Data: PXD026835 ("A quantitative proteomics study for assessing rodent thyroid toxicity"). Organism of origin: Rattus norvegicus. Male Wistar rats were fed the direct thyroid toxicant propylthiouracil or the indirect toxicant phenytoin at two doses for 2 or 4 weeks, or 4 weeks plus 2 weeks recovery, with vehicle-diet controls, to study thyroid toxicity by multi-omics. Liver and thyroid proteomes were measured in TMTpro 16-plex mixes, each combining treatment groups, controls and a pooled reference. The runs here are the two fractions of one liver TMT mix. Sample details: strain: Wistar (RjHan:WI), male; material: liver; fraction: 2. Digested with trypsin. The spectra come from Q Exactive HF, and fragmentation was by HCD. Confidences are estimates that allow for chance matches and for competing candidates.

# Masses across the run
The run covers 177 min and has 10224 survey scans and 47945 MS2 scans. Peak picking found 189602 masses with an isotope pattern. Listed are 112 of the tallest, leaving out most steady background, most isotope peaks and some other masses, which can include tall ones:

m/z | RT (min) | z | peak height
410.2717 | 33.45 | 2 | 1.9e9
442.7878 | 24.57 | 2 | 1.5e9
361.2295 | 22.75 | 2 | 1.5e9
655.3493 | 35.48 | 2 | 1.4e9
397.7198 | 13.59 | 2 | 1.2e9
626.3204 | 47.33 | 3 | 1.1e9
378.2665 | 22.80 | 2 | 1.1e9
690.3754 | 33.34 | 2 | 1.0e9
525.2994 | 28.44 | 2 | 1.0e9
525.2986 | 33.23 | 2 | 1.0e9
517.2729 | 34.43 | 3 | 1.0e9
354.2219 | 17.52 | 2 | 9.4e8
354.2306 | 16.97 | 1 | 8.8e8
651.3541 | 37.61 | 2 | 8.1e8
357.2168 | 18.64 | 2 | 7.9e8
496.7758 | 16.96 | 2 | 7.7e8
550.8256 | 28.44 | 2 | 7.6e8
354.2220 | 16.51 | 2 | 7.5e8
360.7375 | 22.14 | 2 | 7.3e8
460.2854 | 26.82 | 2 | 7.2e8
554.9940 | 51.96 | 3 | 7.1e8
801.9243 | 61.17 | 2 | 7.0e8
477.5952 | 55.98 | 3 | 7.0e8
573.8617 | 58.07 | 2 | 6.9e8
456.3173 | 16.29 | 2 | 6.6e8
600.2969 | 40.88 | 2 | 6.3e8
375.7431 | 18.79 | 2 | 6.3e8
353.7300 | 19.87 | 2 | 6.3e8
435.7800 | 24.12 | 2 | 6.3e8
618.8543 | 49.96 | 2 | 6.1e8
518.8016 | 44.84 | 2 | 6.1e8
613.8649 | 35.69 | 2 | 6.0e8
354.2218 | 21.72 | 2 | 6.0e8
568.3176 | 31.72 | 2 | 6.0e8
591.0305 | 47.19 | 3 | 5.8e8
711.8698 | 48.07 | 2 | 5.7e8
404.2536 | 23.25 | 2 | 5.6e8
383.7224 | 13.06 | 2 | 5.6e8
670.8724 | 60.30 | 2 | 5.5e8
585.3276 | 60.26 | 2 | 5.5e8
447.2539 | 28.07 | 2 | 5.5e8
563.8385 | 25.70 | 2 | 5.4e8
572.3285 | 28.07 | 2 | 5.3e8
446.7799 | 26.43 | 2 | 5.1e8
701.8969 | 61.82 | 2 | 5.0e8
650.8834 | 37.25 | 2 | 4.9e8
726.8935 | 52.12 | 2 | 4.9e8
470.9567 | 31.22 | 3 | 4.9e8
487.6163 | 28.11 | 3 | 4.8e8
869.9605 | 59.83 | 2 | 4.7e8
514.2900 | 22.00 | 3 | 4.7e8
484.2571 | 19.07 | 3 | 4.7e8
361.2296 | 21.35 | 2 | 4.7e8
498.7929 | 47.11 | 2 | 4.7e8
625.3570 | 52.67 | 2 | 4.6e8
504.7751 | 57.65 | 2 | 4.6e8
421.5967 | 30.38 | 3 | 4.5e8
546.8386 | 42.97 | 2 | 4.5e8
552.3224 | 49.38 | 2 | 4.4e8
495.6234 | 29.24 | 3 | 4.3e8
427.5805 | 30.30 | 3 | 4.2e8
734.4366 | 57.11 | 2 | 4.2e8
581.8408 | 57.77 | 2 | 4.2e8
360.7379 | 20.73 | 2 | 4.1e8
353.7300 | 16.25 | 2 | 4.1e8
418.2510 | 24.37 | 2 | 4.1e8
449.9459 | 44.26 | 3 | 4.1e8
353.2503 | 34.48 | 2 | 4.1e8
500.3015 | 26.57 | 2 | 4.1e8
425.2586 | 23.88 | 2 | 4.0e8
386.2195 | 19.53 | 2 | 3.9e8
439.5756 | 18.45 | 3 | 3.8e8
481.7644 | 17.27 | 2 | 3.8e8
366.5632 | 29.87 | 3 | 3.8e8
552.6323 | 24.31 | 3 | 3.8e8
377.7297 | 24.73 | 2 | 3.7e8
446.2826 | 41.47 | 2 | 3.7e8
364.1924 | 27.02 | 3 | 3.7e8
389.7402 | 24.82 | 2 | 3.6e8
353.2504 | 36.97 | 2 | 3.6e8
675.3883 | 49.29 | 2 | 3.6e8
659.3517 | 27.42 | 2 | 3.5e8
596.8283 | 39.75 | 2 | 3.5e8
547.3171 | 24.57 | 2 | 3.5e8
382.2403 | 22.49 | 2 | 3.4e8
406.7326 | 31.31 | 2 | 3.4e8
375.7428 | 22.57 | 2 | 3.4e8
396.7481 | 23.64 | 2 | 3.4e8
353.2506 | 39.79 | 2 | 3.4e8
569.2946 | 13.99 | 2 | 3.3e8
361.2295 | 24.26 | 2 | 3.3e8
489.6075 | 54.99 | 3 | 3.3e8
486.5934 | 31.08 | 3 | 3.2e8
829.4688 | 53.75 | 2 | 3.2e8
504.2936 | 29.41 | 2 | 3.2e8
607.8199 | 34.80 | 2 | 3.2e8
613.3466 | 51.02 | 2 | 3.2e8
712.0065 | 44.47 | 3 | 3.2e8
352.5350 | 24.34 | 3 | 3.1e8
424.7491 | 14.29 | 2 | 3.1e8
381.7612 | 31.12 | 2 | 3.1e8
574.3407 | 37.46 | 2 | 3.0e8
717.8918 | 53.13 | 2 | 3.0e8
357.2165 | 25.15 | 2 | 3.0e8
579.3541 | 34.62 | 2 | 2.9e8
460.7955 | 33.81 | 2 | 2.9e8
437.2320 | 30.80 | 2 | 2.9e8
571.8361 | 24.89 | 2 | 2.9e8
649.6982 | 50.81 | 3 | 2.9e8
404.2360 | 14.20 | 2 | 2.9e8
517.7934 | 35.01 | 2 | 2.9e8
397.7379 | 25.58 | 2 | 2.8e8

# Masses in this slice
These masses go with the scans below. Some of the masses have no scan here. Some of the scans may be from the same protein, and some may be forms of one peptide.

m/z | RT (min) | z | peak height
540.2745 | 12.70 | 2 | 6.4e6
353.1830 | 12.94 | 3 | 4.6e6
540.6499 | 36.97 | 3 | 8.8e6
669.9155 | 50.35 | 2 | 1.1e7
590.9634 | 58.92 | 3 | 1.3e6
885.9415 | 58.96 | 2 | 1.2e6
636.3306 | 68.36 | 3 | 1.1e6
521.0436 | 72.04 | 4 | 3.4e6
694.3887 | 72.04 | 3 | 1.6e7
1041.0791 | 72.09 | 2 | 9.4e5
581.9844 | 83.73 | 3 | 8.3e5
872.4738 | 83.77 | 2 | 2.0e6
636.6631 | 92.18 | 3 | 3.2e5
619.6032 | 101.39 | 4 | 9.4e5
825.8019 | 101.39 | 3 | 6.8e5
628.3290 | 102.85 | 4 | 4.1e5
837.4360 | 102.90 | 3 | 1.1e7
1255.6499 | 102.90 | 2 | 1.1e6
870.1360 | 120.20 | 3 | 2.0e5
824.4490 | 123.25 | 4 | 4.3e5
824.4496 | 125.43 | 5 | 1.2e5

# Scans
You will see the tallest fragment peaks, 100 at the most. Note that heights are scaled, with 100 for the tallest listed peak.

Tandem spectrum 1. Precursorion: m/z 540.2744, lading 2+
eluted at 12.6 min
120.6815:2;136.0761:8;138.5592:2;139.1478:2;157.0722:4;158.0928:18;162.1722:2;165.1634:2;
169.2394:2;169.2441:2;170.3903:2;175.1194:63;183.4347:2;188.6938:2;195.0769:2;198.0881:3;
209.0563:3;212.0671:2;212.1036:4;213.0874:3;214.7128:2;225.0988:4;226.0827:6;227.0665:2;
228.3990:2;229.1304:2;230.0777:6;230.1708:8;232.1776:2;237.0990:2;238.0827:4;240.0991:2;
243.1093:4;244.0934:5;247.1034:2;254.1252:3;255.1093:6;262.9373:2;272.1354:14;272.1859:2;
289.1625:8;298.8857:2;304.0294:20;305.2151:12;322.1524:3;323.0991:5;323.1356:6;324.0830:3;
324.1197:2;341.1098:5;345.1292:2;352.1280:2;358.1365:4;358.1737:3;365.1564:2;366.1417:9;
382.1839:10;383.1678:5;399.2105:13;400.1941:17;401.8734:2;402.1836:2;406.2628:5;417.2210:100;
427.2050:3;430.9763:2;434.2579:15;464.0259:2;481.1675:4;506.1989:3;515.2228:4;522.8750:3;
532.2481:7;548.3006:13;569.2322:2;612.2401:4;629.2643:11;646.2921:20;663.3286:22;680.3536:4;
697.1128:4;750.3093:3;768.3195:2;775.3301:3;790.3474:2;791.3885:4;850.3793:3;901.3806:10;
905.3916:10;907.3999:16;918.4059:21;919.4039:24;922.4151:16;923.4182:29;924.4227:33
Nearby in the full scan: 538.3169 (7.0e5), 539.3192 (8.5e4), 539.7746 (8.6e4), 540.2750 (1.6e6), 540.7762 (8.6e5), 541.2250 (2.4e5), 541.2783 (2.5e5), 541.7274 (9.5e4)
Ranking: {"[+304.2071]-EGGDAGNR": "strong, 95%"}
Peaks accounted for: {"y4": 417.2210, "y1": 175.1194, "b4": 663.3286, "y7": 646.2921, "y1-NH3": 158.0928, "y4-NH3": 400.1941, "b1": 434.2579, "y2-NH3": 272.1354, "b3": 548.3006, "y4-H2O": 399.2105, "tag ion": 305.2151, "y7-NH3": 629.2643, "y2": 289.1625, "y5": 532.2481, "internal GGD": 230.0777, "a1": 406.2628, "internal GDA": 244.0934, "internal DAGN": 358.1365, "b6": 791.3885, "y5-NH3": 515.2228, "internal AGN": 243.1093}

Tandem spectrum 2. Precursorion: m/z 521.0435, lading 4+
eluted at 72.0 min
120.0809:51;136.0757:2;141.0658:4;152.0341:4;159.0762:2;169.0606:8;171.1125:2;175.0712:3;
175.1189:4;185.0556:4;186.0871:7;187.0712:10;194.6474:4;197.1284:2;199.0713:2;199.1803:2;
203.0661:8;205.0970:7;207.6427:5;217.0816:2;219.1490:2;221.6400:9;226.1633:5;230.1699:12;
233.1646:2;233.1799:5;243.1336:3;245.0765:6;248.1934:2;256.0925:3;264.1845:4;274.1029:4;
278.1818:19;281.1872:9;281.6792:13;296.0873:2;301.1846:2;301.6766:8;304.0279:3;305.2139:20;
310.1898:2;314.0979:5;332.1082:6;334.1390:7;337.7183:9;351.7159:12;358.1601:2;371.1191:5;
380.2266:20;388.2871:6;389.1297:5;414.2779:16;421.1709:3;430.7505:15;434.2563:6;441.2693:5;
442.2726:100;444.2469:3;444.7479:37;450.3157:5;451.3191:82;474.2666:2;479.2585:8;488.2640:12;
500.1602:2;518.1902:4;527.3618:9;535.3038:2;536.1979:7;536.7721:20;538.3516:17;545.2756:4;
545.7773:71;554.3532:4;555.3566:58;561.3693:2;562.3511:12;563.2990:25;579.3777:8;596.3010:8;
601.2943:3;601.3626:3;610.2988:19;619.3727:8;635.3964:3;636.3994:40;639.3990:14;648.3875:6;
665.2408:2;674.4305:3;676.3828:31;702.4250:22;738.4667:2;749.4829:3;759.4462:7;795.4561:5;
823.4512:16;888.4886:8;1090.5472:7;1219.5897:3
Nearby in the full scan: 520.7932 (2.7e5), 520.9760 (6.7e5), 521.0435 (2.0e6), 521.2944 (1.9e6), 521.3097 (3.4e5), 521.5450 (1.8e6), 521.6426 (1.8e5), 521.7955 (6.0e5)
Ranking: {"[+304.2071]-HIFGESDELIGQK[+304.2071]": "very strong, 99%"}
Peaks accounted for: {"b1": 442.2726, "y1": 451.3191, "b7++": 545.7773, "b2": 555.3566, "imm(F)": 120.0809, "y3": 636.3994, "b5++": 444.7479, "b3": 702.4250, "tag ion": 305.2139, "b4++": 380.2266, "b7-H2O++": 536.7721, "b2++": 278.1818, "b8++": 610.2988, "a1": 414.2779, "y2-NH3++": 281.6792, "b3++": 351.7159, "b6++": 488.2640, "y2-NH3": 562.3511, "internal GE": 187.0712, "a2": 527.3618, "b1++": 221.6400, "y3-NH3": 619.3727, "internal GE-H2O": 169.0606, "b6-H2O++": 479.2585, "y2": 579.3777, "b5": 888.4886, "internal SD": 203.0661, "internal FG": 205.0970, "b7": 1090.5472, "internal GQ": 186.0871, "internal FGE": 334.1390, "b4": 759.4462, "internal DE": 245.0765, "internal ESD": 332.1082, "internal GESD": 389.1297, "internal ESD-H2O": 314.0979, "y1++": 226.1633, "internal GES": 274.1029, "internal SD-H2O": 185.0556, "b8-H2O++": 601.2943, "a3": 674.4305, "internal FGES": 421.1709, "b8": 1219.5897, "internal EL": 243.1336, "internal GES-H2O": 256.0925, "y4": 749.4829, "internal SD-CO": 175.0712, "internal GE-CO": 159.0762, "internal IG": 171.1125, "y3-NH3++": 310.1898, "internal DEL": 358.1601, "internal ES": 217.0816, "internal ES-H2O": 199.0713, "y2-H2O": 561.3693}

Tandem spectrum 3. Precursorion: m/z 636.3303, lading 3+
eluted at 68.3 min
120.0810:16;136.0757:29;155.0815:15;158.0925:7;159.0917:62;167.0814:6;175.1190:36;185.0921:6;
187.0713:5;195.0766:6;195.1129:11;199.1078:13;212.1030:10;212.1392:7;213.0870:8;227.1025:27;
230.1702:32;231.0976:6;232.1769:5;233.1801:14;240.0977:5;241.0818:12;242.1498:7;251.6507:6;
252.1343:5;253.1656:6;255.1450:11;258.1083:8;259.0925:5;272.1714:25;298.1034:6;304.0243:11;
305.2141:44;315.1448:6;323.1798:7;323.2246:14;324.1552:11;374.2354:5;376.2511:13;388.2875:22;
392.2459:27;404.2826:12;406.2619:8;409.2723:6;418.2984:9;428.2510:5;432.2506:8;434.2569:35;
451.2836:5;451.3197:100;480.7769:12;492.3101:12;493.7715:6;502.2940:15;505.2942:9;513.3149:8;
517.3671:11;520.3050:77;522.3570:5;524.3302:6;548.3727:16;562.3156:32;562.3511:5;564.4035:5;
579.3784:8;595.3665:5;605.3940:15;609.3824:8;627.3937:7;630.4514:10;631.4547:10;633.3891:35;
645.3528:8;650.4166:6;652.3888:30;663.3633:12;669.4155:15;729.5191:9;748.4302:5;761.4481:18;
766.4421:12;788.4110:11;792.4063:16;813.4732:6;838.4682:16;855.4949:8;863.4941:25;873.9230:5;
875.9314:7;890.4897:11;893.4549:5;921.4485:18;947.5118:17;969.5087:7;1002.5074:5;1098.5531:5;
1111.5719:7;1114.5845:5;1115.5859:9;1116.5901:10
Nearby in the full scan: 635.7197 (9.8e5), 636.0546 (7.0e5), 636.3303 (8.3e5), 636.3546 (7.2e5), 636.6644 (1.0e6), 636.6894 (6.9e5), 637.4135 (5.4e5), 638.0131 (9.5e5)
Ranking: {"[+304.2071]-EQTEEMWGALRPR": "very strong, 99%"}
Peaks accounted for: {"imm(W)": 159.0917, "tag ion": 305.2141, "y1": 175.1190, "b1": 434.2569, "b2": 562.3156, "y6-NH3": 652.3888, "y2": 272.1714, "b5": 921.4485, "b4": 792.4063, "y7-NH3": 838.4682, "y6": 669.4155, "b3": 663.3633, "y2-NH3": 255.1450, "y9 isotope": 1116.5901, "y9": 1115.5859, "a1": 406.2619, "y7": 855.4949, "b3-H2O": 645.3528, "y1-NH3": 158.0925, "y8-NH3": 969.5087, "internal GAL": 242.1498, "internal WGA": 315.1448, "y4-NH3": 524.3302, "y8++": 493.7715, "y7++": 428.2510, "y9-NH3": 1098.5531, "a5": 893.4549, "y5-NH3": 595.3665}
Probable second peptide in the scan: [+304.2071]-SQLQEGPPEWK[+304.2071]/3 at m/z 636.36, with y1 451.3197, b2 520.3050, b3 633.3891, b4 761.4481, y3 766.4421, y4 863.4941, b5 890.4897, b6 947.5118

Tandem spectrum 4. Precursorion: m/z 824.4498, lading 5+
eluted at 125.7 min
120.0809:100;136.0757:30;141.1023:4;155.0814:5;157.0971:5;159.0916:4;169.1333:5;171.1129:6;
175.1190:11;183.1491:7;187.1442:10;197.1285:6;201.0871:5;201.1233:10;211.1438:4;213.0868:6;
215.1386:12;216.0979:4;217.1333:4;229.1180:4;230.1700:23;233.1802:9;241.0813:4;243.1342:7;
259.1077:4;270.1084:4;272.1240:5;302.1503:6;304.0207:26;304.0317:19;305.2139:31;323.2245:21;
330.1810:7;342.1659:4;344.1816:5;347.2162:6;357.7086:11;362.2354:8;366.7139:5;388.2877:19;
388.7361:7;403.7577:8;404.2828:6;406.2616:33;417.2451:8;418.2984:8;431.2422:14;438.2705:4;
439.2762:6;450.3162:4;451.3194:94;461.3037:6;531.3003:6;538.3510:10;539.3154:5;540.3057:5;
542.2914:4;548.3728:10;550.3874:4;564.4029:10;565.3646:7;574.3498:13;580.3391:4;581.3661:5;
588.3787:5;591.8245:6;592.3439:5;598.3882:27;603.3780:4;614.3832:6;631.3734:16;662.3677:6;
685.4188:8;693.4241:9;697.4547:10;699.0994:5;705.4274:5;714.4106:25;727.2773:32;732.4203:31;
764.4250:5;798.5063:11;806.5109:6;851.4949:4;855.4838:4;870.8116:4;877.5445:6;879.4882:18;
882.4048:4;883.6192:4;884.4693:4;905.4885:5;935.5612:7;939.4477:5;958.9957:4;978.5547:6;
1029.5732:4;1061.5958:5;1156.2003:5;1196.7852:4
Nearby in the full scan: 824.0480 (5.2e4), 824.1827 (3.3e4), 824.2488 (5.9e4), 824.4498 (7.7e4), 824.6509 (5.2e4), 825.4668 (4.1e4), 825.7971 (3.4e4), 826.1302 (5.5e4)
Ranking: {"[+304.2071]-TPAGTFVTLEEGK[+304.2071]GDLEEYGHDLLHTVFK[+304.2071] via the M+2 peak": "strong, 90%"}
Peaks accounted for: {"imm(F)": 120.0809, "y1": 451.3194, "b1": 406.2616, "tag ion": 305.2139, "b5": 732.4203, "imm(Y)": 136.0757, "y2": 598.3882, "b5-H2O": 714.4106, "b6": 879.4882, "b4": 631.3734, "b3": 574.3498, "internal TL": 215.1386, "y4": 798.5063, "internal TL-CO": 187.1442, "internal VT": 201.1233, "y3": 697.4547, "y5": 935.5612, "internal LE": 243.1342, "internal TL-H2O": 197.1285, "b7": 978.5547, "y7++": 581.3661, "internal TLE": 344.1816, "b8-H2O": 1061.5958, "a4": 603.3780, "internal DL": 229.1180, "a6": 851.4949}

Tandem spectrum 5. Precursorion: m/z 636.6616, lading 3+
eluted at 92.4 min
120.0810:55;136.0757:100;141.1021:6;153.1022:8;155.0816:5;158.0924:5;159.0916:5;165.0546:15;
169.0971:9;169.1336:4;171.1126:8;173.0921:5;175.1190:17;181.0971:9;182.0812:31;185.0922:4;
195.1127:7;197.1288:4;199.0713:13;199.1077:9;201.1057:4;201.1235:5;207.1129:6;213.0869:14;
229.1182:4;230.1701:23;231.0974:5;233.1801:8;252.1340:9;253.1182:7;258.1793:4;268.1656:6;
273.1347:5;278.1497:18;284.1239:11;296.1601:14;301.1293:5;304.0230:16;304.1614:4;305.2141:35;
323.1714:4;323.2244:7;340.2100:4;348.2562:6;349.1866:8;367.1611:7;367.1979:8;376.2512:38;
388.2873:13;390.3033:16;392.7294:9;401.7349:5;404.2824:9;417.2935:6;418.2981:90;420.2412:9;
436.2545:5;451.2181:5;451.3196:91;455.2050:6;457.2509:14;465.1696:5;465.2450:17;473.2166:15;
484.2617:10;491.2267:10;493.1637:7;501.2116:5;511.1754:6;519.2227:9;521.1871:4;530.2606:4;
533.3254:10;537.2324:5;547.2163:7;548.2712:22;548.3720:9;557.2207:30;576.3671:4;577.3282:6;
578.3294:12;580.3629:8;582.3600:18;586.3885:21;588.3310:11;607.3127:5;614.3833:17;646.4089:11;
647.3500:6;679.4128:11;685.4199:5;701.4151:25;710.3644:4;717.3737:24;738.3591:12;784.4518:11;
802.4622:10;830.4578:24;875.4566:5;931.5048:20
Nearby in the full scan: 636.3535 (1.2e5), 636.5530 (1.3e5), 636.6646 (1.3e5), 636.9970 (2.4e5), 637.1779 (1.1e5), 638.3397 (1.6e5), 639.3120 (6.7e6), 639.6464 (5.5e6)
Ranking: {"[+304.2071]-LPADTEVVC[+57.0215]APPTAY": "very strong, 99%"}
Peaks accounted for: {"imm(Y)": 136.0757, "b1": 418.2981, "tag ion": 305.2141, "y1": 182.0812, "b4": 701.4151, "y5": 548.2712, "b3": 586.3885, "b6": 931.5048, "internal PPT-H2O": 278.1497, "a1": 390.3033, "internal PPT": 296.1601, "b5-H2O": 784.4518, "internal PAD": 284.1239, "b5": 802.4622, "internal APPT": 367.1979, "y2": 253.1182, "y4": 451.2181, "y5-H2O": 530.2606}

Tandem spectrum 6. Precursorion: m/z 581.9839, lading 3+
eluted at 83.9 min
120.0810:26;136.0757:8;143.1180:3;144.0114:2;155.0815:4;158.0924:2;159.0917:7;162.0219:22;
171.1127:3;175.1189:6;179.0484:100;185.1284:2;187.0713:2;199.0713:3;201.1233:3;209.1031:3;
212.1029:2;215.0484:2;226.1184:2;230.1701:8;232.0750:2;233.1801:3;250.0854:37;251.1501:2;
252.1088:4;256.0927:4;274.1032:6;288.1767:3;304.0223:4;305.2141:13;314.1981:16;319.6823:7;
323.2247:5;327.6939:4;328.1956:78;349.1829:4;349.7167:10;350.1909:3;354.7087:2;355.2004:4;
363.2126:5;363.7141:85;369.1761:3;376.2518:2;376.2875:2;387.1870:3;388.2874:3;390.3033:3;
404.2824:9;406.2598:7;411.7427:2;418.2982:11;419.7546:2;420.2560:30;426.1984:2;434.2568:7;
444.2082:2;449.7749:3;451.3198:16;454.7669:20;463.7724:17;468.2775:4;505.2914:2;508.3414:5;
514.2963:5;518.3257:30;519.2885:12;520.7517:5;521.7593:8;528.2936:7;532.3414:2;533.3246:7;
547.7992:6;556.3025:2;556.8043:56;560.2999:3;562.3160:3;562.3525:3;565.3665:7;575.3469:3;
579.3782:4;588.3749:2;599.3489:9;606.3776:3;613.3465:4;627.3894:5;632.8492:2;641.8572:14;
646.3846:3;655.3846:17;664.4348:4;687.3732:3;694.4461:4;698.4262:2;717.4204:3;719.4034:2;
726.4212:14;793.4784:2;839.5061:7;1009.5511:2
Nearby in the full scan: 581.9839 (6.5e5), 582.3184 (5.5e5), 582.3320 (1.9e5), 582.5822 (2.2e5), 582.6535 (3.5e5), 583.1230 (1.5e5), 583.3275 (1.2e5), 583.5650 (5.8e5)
Ranking: {"[+304.2071]-VNHALSEGLGVIAC[+57.0215]": "very strong, 99%"}
Peaks accounted for: {"y1": 179.0484, "b4++": 363.7141, "b3++": 328.1956, "b8++": 556.8043, "y2": 250.0854, "b5++": 420.2560, "b2": 518.3257, "b6-H2O++": 454.7669, "b3": 655.3846, "b6++": 463.7724, "b4": 726.4212, "b10++": 641.8572, "tag ion": 305.2141, "b7-H2O++": 519.2885, "b1": 404.2824, "b7++": 528.2936, "b5": 839.5061, "b3-NH3++": 319.6823, "internal SEG": 274.1032, "b8-H2O++": 547.7992, "a3": 627.3894, "b9++": 613.3465, "internal SEG-H2O": 256.0927, "internal NH": 252.1088, "b4-NH3++": 355.2004, "internal HA": 209.1031, "internal LSEG": 387.1870, "internal LS": 201.1233, "internal GL": 171.1127, "internal GL-CO": 143.1180, "a1": 376.2875, "internal EG": 187.0713, "b4-H2O++": 354.7087, "b10-H2O++": 632.8492, "a4": 698.4262, "internal AL": 185.1284, "y2-H2O": 232.0750, "b5-NH3++": 411.7427}

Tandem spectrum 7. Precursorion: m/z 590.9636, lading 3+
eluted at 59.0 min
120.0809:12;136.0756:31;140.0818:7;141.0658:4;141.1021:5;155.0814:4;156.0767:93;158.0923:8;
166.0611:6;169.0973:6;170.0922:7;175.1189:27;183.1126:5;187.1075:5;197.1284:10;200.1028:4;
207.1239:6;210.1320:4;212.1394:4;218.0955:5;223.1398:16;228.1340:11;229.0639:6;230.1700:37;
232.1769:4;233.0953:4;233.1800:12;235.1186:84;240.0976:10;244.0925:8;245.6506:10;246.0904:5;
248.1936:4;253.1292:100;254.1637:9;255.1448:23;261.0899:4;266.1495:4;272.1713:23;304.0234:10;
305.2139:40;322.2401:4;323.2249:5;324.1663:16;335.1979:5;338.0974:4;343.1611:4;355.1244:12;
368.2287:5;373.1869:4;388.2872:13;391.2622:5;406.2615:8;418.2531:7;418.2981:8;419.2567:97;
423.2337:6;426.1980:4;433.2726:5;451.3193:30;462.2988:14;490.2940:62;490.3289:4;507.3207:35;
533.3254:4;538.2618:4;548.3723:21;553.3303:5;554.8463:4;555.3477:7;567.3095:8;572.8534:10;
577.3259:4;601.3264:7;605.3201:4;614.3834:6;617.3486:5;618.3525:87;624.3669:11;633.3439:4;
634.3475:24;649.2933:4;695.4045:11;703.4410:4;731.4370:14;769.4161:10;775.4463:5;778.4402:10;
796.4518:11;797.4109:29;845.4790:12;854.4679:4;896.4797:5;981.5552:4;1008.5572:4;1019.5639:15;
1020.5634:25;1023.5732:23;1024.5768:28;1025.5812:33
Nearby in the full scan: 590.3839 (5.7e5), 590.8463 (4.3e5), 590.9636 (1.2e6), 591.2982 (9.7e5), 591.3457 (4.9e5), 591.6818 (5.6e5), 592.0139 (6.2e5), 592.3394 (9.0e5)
Ranking: {"[+304.2071]-NAQLNMEQDVAPH": "very strong, 99%"}
Peaks accounted for: {"y2": 253.1292, "b1": 419.2567, "y1": 156.0767, "b3": 618.3525, "y2-H2O": 235.1186, "b2": 490.2940, "tag ion": 305.2139, "y3": 324.1663, "a2": 462.2988, "b4": 731.4370, "b5": 845.4790, "b3-NH3": 601.3264, "y4": 423.2337, "a1": 391.2622, "y6-NH3": 649.2933, "a4": 703.4410, "internal QDV": 343.1611, "y5": 538.2618}

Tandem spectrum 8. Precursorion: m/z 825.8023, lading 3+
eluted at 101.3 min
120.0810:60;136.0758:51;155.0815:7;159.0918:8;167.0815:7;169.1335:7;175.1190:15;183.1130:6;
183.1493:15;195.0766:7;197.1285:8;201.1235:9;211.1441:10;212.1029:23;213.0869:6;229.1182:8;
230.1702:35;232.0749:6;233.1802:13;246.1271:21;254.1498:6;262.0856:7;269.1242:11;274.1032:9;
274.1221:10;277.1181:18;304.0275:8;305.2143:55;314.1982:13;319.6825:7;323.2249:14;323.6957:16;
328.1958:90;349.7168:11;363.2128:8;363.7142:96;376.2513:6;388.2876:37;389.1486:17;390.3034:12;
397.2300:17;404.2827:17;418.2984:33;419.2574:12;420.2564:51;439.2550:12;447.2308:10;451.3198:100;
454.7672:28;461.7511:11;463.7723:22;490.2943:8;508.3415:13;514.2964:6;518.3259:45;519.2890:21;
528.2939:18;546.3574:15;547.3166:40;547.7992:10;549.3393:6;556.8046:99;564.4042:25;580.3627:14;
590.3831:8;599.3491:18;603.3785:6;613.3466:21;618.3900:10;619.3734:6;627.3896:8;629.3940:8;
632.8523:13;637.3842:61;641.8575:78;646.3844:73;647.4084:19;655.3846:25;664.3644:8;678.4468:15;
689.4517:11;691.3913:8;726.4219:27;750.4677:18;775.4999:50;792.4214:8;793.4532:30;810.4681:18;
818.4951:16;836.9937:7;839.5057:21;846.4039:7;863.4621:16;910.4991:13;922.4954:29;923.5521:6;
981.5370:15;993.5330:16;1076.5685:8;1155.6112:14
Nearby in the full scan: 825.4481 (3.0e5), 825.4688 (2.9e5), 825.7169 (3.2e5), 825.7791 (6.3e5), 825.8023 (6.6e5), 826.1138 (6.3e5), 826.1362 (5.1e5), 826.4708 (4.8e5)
Relative to scan 6, the neutral mass is about 731.46 Da heavier. Recurring here: scan 6's b4++, b5, b5++, b6++, b7++, b8++, b9++ and b10++. Shifted by that mass: scan 6's y1 to 910.4991 (y5 here), y2 to 981.5370 (y6 here).
Ranking: {"[+304.2071]-VNHALSEGLGVIAC[+57.0215]IGEK[+304.2071]": "very strong, 99%"}
Peaks accounted for: {"y1": 451.3198, "b8++": 556.8046, "b4++": 363.7142, "b3++": 328.1958, "b10++": 641.8575, "y3": 637.3842, "tag ion": 305.2143, "b5++": 420.2564, "b2": 518.3259, "b6-H2O++": 454.7672, "b4": 726.4219, "b3": 655.3846, "b6++": 463.7723, "b5": 839.5057, "internal C[+57.0215]I-CO": 246.1271, "b9++": 613.3466, "b7-H2O++": 519.2890, "y4": 750.4677, "b7++": 528.2939, "b1": 404.2827, "b14++": 863.4621, "y6": 981.5370, "y2": 580.3627, "y5": 910.4991, "b10-H2O++": 632.8523, "b8-H2O++": 547.7992, "internal C[+57.0215]I": 274.1221, "internal SEG": 274.1032, "internal LS": 201.1235, "a3": 627.3896, "b11++": 691.3913, "b3-NH3++": 319.6825, "y3-H2O": 619.3734, "internal AC[+57.0215]": 232.0749, "internal LS-H2O": 183.1130}

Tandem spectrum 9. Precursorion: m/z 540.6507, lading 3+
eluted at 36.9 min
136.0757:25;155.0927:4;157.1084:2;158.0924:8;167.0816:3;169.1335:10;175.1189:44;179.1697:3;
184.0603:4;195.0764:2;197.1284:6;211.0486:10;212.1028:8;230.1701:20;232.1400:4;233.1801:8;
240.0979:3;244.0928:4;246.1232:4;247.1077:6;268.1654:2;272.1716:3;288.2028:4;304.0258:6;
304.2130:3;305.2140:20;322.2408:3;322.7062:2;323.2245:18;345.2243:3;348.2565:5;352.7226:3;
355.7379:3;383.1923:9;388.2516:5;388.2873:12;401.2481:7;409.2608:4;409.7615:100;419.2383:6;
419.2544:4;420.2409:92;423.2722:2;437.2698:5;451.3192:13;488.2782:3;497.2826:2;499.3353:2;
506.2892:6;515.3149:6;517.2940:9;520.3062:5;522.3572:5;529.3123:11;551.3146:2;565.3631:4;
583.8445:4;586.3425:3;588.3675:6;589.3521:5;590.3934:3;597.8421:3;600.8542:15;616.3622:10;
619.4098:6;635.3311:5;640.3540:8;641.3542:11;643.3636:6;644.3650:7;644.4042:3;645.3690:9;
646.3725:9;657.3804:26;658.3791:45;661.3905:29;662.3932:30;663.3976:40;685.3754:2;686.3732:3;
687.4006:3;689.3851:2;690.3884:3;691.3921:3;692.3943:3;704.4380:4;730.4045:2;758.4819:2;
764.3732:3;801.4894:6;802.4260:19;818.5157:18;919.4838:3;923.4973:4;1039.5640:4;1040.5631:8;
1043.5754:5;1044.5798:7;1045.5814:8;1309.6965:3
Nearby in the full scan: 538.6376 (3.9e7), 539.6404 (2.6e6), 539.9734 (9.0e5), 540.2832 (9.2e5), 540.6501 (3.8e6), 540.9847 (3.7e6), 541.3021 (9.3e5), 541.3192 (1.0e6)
Ranking: {"[+304.2071]-DPVADPNK[+304.2071]R": "very strong, 99%"}
Peaks accounted for: {"y4++": 409.7615, "b1": 420.2409, "y1": 175.1189, "tag ion": 305.2140, "b5": 802.4260, "y4": 818.5157, "y8++": 600.8542, "b3": 616.3622, "b2": 517.2940, "internal PVAD": 383.1923, "y1-NH3": 158.0924, "y4-NH3++": 401.2481, "y4-NH3": 801.4894, "a3": 588.3675, "y3-NH3": 704.4380, "y2-NH3": 590.3934, "y2++": 304.2130, "b4": 687.4006, "internal PNK[+304.2071]": 644.4042, "y3-NH3++": 352.7226, "internal PVA": 268.1654, "y1-H2O": 157.1084}

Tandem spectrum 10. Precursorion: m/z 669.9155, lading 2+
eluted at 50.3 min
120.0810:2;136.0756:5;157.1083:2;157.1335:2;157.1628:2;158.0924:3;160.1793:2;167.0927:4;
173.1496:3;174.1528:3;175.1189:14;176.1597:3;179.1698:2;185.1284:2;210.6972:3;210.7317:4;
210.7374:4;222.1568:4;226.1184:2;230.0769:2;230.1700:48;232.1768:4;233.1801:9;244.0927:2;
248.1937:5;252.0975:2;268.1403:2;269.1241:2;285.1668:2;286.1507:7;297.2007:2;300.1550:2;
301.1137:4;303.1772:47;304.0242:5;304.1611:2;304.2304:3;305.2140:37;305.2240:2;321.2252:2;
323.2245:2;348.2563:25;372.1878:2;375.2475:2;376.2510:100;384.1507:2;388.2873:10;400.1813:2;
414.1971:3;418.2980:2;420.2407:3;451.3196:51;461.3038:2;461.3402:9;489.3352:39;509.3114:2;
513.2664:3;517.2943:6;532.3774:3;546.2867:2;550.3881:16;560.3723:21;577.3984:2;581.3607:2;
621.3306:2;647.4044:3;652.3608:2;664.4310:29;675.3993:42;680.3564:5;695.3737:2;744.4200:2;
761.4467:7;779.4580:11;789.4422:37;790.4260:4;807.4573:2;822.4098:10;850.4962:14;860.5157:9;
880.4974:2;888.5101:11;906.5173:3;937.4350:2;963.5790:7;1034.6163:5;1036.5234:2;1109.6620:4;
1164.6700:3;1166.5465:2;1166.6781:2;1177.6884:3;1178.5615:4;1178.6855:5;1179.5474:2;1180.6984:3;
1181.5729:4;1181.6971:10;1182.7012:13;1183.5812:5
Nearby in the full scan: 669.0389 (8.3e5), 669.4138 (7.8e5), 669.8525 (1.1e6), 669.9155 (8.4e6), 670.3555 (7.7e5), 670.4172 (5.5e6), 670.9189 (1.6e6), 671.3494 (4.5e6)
Ranking: {"[+304.2071]-AIADNVK[+304.2071]": "very strong, 99%"}
Peaks accounted for: {"b1": 376.2510, "y1": 451.3196, "b4": 675.3993, "b2": 489.3352, "b5": 789.4422, "tag ion": 305.2140, "y3": 664.4310, "a1": 348.2563, "b3": 560.3723, "y2": 550.3881, "y5": 850.4962, "b6": 888.5101, "y4": 779.4580, "a2": 461.3402, "a6": 860.5157, "y6": 963.5790, "y4-H2O": 761.4467, "internal ADN": 301.1137, "y3-NH3": 647.4044, "a3": 532.3774, "internal IADN": 414.1971, "internal ADNV": 400.1813, "internal IA": 185.1284, "internal IA-CO": 157.1335, "internal DN": 230.0769, "internal IAD": 300.1550}

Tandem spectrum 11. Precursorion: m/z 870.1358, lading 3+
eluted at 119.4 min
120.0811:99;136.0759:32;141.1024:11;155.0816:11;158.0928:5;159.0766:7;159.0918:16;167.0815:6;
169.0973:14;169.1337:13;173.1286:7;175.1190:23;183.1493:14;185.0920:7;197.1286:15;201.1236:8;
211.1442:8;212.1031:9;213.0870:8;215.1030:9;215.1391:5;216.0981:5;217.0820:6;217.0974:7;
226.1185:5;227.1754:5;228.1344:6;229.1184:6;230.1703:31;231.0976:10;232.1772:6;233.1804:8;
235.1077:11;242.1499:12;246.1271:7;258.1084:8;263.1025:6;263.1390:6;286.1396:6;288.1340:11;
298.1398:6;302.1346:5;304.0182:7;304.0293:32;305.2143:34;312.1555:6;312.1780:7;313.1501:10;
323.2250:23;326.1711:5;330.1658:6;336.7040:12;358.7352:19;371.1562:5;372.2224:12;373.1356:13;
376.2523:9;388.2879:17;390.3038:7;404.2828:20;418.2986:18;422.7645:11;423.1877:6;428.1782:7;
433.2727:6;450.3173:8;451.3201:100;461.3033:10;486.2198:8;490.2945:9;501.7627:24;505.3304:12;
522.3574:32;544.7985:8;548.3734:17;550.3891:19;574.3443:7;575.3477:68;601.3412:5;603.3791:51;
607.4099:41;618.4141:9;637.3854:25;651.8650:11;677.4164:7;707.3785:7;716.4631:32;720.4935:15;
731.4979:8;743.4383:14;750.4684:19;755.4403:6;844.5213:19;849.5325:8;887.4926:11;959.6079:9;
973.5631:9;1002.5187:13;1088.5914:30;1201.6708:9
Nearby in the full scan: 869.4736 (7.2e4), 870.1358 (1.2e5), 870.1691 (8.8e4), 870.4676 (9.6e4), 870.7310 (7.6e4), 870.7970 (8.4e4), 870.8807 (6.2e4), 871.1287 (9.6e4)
Ranking: no reliable match

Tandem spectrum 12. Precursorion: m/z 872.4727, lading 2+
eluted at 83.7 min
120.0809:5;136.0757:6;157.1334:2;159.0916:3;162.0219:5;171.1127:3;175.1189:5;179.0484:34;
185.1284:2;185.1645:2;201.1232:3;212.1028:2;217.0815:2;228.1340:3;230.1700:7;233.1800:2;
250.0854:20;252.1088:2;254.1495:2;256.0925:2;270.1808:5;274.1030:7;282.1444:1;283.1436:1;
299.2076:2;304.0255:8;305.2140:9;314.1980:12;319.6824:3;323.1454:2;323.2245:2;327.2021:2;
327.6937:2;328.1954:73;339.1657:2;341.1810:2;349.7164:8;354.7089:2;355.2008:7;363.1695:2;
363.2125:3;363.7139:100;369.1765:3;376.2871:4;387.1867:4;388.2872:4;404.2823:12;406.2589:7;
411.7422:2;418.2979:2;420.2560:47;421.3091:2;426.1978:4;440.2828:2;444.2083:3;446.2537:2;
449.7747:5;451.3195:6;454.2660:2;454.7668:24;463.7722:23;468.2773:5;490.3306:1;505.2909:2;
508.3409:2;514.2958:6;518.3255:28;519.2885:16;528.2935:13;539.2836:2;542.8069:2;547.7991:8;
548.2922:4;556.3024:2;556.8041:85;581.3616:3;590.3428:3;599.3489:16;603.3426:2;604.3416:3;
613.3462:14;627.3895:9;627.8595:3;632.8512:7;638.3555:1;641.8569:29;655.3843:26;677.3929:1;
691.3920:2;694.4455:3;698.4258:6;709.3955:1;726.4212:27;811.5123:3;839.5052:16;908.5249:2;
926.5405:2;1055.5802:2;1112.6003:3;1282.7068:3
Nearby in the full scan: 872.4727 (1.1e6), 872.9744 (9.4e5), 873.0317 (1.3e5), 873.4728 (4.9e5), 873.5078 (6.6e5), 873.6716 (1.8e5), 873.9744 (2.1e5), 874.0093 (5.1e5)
Same neutral mass as scan 6, at another charge and at about the same time. Shared peaks include that scan's b4, b5, b7++, b8++, b9++, b10++, y1 and y2.
Ranking: {"[+304.2071]-VNHALSEGLGVIAC[+57.0215]": "very strong, 99%"}
Peaks accounted for: {"b8++": 556.8041, "y1": 179.0484, "b10++": 641.8569, "b2": 518.3255, "b4": 726.4212, "b3": 655.3843, "y2": 250.0854, "b7-H2O++": 519.2885, "b5": 839.5052, "b9++": 613.3462, "b7++": 528.2935, "b1": 404.2823, "tag ion": 305.2140, "a3": 627.3895, "b8-H2O++": 547.7991, "b10-H2O++": 632.8512, "internal SEG": 274.1030, "a4": 698.4258, "internal LGV": 270.1808, "internal LSEG": 387.1867, "b8-NH3++": 548.2922, "a1": 376.2871, "b8": 1112.6003, "internal GLG": 228.1340, "a5": 811.5123, "b9-H2O++": 604.3416, "internal LS": 201.1232, "b10": 1282.7068, "internal GL": 171.1127, "internal SEG-H2O": 256.0925, "b7": 1055.5802, "internal GLGV": 327.2021, "y3": 363.1695, "internal SE": 217.0815, "internal AL": 185.1284, "internal NH": 252.1088, "internal NHA": 323.1454, "b6-H2O": 908.5249, "b6": 926.5405, "internal AL-CO": 157.1334, "b11++": 691.3920, "b3-NH3": 638.3555, "a2": 490.3306, "b4-NH3": 709.3955}

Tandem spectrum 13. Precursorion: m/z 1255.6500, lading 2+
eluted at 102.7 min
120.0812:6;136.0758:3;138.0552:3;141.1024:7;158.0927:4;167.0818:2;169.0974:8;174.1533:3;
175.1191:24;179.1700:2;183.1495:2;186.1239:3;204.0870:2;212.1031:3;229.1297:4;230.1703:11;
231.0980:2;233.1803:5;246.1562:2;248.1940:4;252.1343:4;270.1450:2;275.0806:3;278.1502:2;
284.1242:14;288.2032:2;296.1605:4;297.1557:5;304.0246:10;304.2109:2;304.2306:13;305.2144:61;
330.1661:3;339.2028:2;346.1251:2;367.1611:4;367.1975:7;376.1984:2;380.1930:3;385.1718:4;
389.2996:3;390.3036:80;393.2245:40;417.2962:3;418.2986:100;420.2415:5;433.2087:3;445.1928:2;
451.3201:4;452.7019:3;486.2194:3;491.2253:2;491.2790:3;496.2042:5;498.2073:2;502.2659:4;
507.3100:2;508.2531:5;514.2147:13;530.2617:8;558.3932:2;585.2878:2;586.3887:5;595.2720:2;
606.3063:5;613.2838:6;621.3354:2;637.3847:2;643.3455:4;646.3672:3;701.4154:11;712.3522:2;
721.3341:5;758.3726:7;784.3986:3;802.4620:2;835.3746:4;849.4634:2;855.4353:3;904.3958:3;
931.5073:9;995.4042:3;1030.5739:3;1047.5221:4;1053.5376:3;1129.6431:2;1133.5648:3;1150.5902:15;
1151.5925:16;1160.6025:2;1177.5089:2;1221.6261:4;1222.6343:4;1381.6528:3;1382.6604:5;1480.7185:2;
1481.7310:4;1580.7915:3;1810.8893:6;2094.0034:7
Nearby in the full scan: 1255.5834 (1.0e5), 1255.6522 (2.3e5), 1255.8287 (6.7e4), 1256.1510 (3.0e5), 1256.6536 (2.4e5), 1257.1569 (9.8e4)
Relative to scan 5, this peptide measures about 602.32 Da heavier. The peaks in common include scan 5's b1, b3, b4, b5 and b6. Moved by the same mass: that scan's y1 to 784.3986 (y6 here), y2 to 855.4353 (y7 here), y4 to 1053.5376 (y9 here), y5 to 1150.5902 (y10 here).
Ranking: {"[+304.2071]-LPADTEVVC[+57.0215]APPTAYIDFAR": "very strong, 99%"}
Peaks accounted for: {"b1": 418.2986, "a1": 390.3036, "tag ion": 305.2144, "y3": 393.2245, "y1": 175.1191, "y10 isotope": 1151.5925, "y10": 1150.5902, "internal PAD": 284.1242, "internal PADTE": 514.2147, "b4": 701.4154, "b6": 931.5073, "internal PA": 169.0974, "internal PPTAY": 530.2617, "internal APPT": 367.1975, "internal PA-CO": 141.1024, "internal PADTEV": 613.2838, "imm(F)": 120.0812, "y4": 508.2531, "b3": 586.3887, "y12 isotope": 1382.6604, "y1-NH3": 158.0927, "internal PPT": 296.1605, "internal PPTAYI": 643.3455, "internal PADT": 385.1718, "y11 isotope": 1222.6343, "y2-NH3": 229.1297, "y11": 1221.6261, "internal PTA-H2O": 252.1343, "y6": 784.3986, "y12": 1381.6528, "y9": 1053.5376, "b7": 1030.5739, "internal TEV": 330.1661, "imm(Y)": 136.0758, "y10-NH3": 1133.5648, "y7": 855.4353, "internal PTAY": 433.2087, "a3": 558.3932, "y4-NH3": 491.2253, "internal PPT-H2O": 278.1502, "y5": 621.3354, "y13": 1480.7185, "internal DTEV": 445.1928, "internal TE": 231.0980, "b5": 802.4620, "y2": 246.1562, "internal DTE": 346.1251, "internal PTA": 270.1450, "y3-NH3": 376.1984, "b8": 1129.6431}

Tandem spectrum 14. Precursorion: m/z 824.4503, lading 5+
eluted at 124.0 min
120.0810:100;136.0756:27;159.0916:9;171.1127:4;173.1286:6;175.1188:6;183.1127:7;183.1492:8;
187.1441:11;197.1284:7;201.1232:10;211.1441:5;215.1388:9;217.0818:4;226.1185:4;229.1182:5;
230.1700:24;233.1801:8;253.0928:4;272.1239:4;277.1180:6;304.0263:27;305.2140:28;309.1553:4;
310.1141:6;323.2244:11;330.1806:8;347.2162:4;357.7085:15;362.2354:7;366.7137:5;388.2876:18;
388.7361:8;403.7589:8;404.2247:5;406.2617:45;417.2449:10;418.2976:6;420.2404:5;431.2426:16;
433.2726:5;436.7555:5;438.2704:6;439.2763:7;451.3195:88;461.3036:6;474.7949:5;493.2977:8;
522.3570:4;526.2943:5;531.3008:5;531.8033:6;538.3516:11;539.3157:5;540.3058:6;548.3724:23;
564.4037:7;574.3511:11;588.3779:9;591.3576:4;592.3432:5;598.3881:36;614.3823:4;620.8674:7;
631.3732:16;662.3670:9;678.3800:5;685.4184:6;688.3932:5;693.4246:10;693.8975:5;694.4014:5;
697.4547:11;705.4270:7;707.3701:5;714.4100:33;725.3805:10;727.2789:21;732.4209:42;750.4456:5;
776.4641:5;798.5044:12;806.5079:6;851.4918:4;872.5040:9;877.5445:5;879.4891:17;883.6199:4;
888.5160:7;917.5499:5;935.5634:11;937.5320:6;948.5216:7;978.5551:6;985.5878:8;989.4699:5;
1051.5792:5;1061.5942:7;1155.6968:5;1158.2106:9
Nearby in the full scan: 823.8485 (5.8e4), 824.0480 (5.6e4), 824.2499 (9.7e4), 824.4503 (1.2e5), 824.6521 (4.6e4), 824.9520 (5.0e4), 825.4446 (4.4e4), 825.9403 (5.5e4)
Ranking: {"[+304.2071]-TPAGTFVTLEEGK[+304.2071]GDLEEYGHDLLHTVFK[+304.2071] via the M+2 peak": "strong, 90%"}
Peaks accounted for: {"imm(F)": 120.0810, "y1": 451.3195, "b1": 406.2617, "b5": 732.4209, "y2": 598.3881, "b5-H2O": 714.4100, "tag ion": 305.2140, "imm(Y)": 136.0756, "b6": 879.4891, "b4": 631.3732, "y4": 798.5044, "y3": 697.4547, "y5": 935.5634, "internal TL-CO": 187.1441, "b3": 574.3511, "internal VT": 201.1232, "internal TL": 215.1388, "internal VT-H2O": 183.1127, "b8-H2O": 1061.5942, "internal TL-H2O": 197.1284, "internal VT-CO": 173.1286, "b7": 978.5551, "internal GHD": 310.1141, "y15+++": 707.3701, "y5-H2O": 917.5499, "internal DL": 229.1182, "internal PAG": 226.1185, "internal HD": 253.0928, "a6": 851.4918}

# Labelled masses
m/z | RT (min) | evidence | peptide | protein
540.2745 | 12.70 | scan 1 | [+304.2071]-EGGDAGNR | Rpl7
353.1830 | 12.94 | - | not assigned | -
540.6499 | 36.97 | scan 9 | [+304.2071]-DPVADPNK[+304.2071]R | Nampt
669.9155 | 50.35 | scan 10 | [+304.2071]-AIADNVK[+304.2071] | Tpi1
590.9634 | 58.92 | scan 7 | [+304.2071]-NAQLNMEQDVAPH | Nampt
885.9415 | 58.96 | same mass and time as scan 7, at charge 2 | [+304.2071]-NAQLNMEQDVAPH | Nampt
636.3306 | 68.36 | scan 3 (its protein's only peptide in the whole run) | [+304.2071]-EQTEEMWGALRPR | Ctbs (rests on one peptide)
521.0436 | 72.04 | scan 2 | [+304.2071]-HIFGESDELIGQK[+304.2071] | Tpi1
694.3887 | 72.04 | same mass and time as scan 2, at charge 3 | [+304.2071]-HIFGESDELIGQK[+304.2071] | Tpi1
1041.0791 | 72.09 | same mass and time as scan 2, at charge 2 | [+304.2071]-HIFGESDELIGQK[+304.2071] | Tpi1
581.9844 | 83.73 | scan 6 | [+304.2071]-VNHALSEGLGVIAC[+57.0215] | Tpi1
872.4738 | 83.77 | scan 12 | [+304.2071]-VNHALSEGLGVIAC[+57.0215] | Tpi1
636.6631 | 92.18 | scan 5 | [+304.2071]-LPADTEVVC[+57.0215]APPTAY | Tpi1
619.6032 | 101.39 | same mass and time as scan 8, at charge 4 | [+304.2071]-VNHALSEGLGVIAC[+57.0215]IGEK[+304.2071] | Tpi1
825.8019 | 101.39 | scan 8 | [+304.2071]-VNHALSEGLGVIAC[+57.0215]IGEK[+304.2071] | Tpi1
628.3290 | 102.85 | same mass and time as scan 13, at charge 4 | [+304.2071]-LPADTEVVC[+57.0215]APPTAYIDFAR | Tpi1
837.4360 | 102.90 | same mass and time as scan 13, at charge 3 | [+304.2071]-LPADTEVVC[+57.0215]APPTAYIDFAR | Tpi1
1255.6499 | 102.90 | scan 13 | [+304.2071]-LPADTEVVC[+57.0215]APPTAYIDFAR | Tpi1
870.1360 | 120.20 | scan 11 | not assigned | -
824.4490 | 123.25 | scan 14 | [+304.2071]-TPAGTFVTLEEGK[+304.2071]GDLEEYGHDLLHTVFK[+304.2071] via the M+2 peak | Nampt
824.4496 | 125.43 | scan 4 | [+304.2071]-TPAGTFVTLEEGK[+304.2071]GDLEEYGHDLLHTVFK[+304.2071] via the M+2 peak | Nampt

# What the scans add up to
- Scans 2, 5, 6, 8, 10, 12 and 13: 6 peptides of Triosephosphate isomerase (Tpi1, P48500). These scans cover residues 34-53, 101-131 and 150-156 of its 249 residues.
- Scans 4, 7, 9 and 14: 3 peptides of Nicotinamide phosphoribosyltransferase (Nampt, Q80Z29). These scans cover residues 416-424, 435-463 and 479-491 of its 491 residues.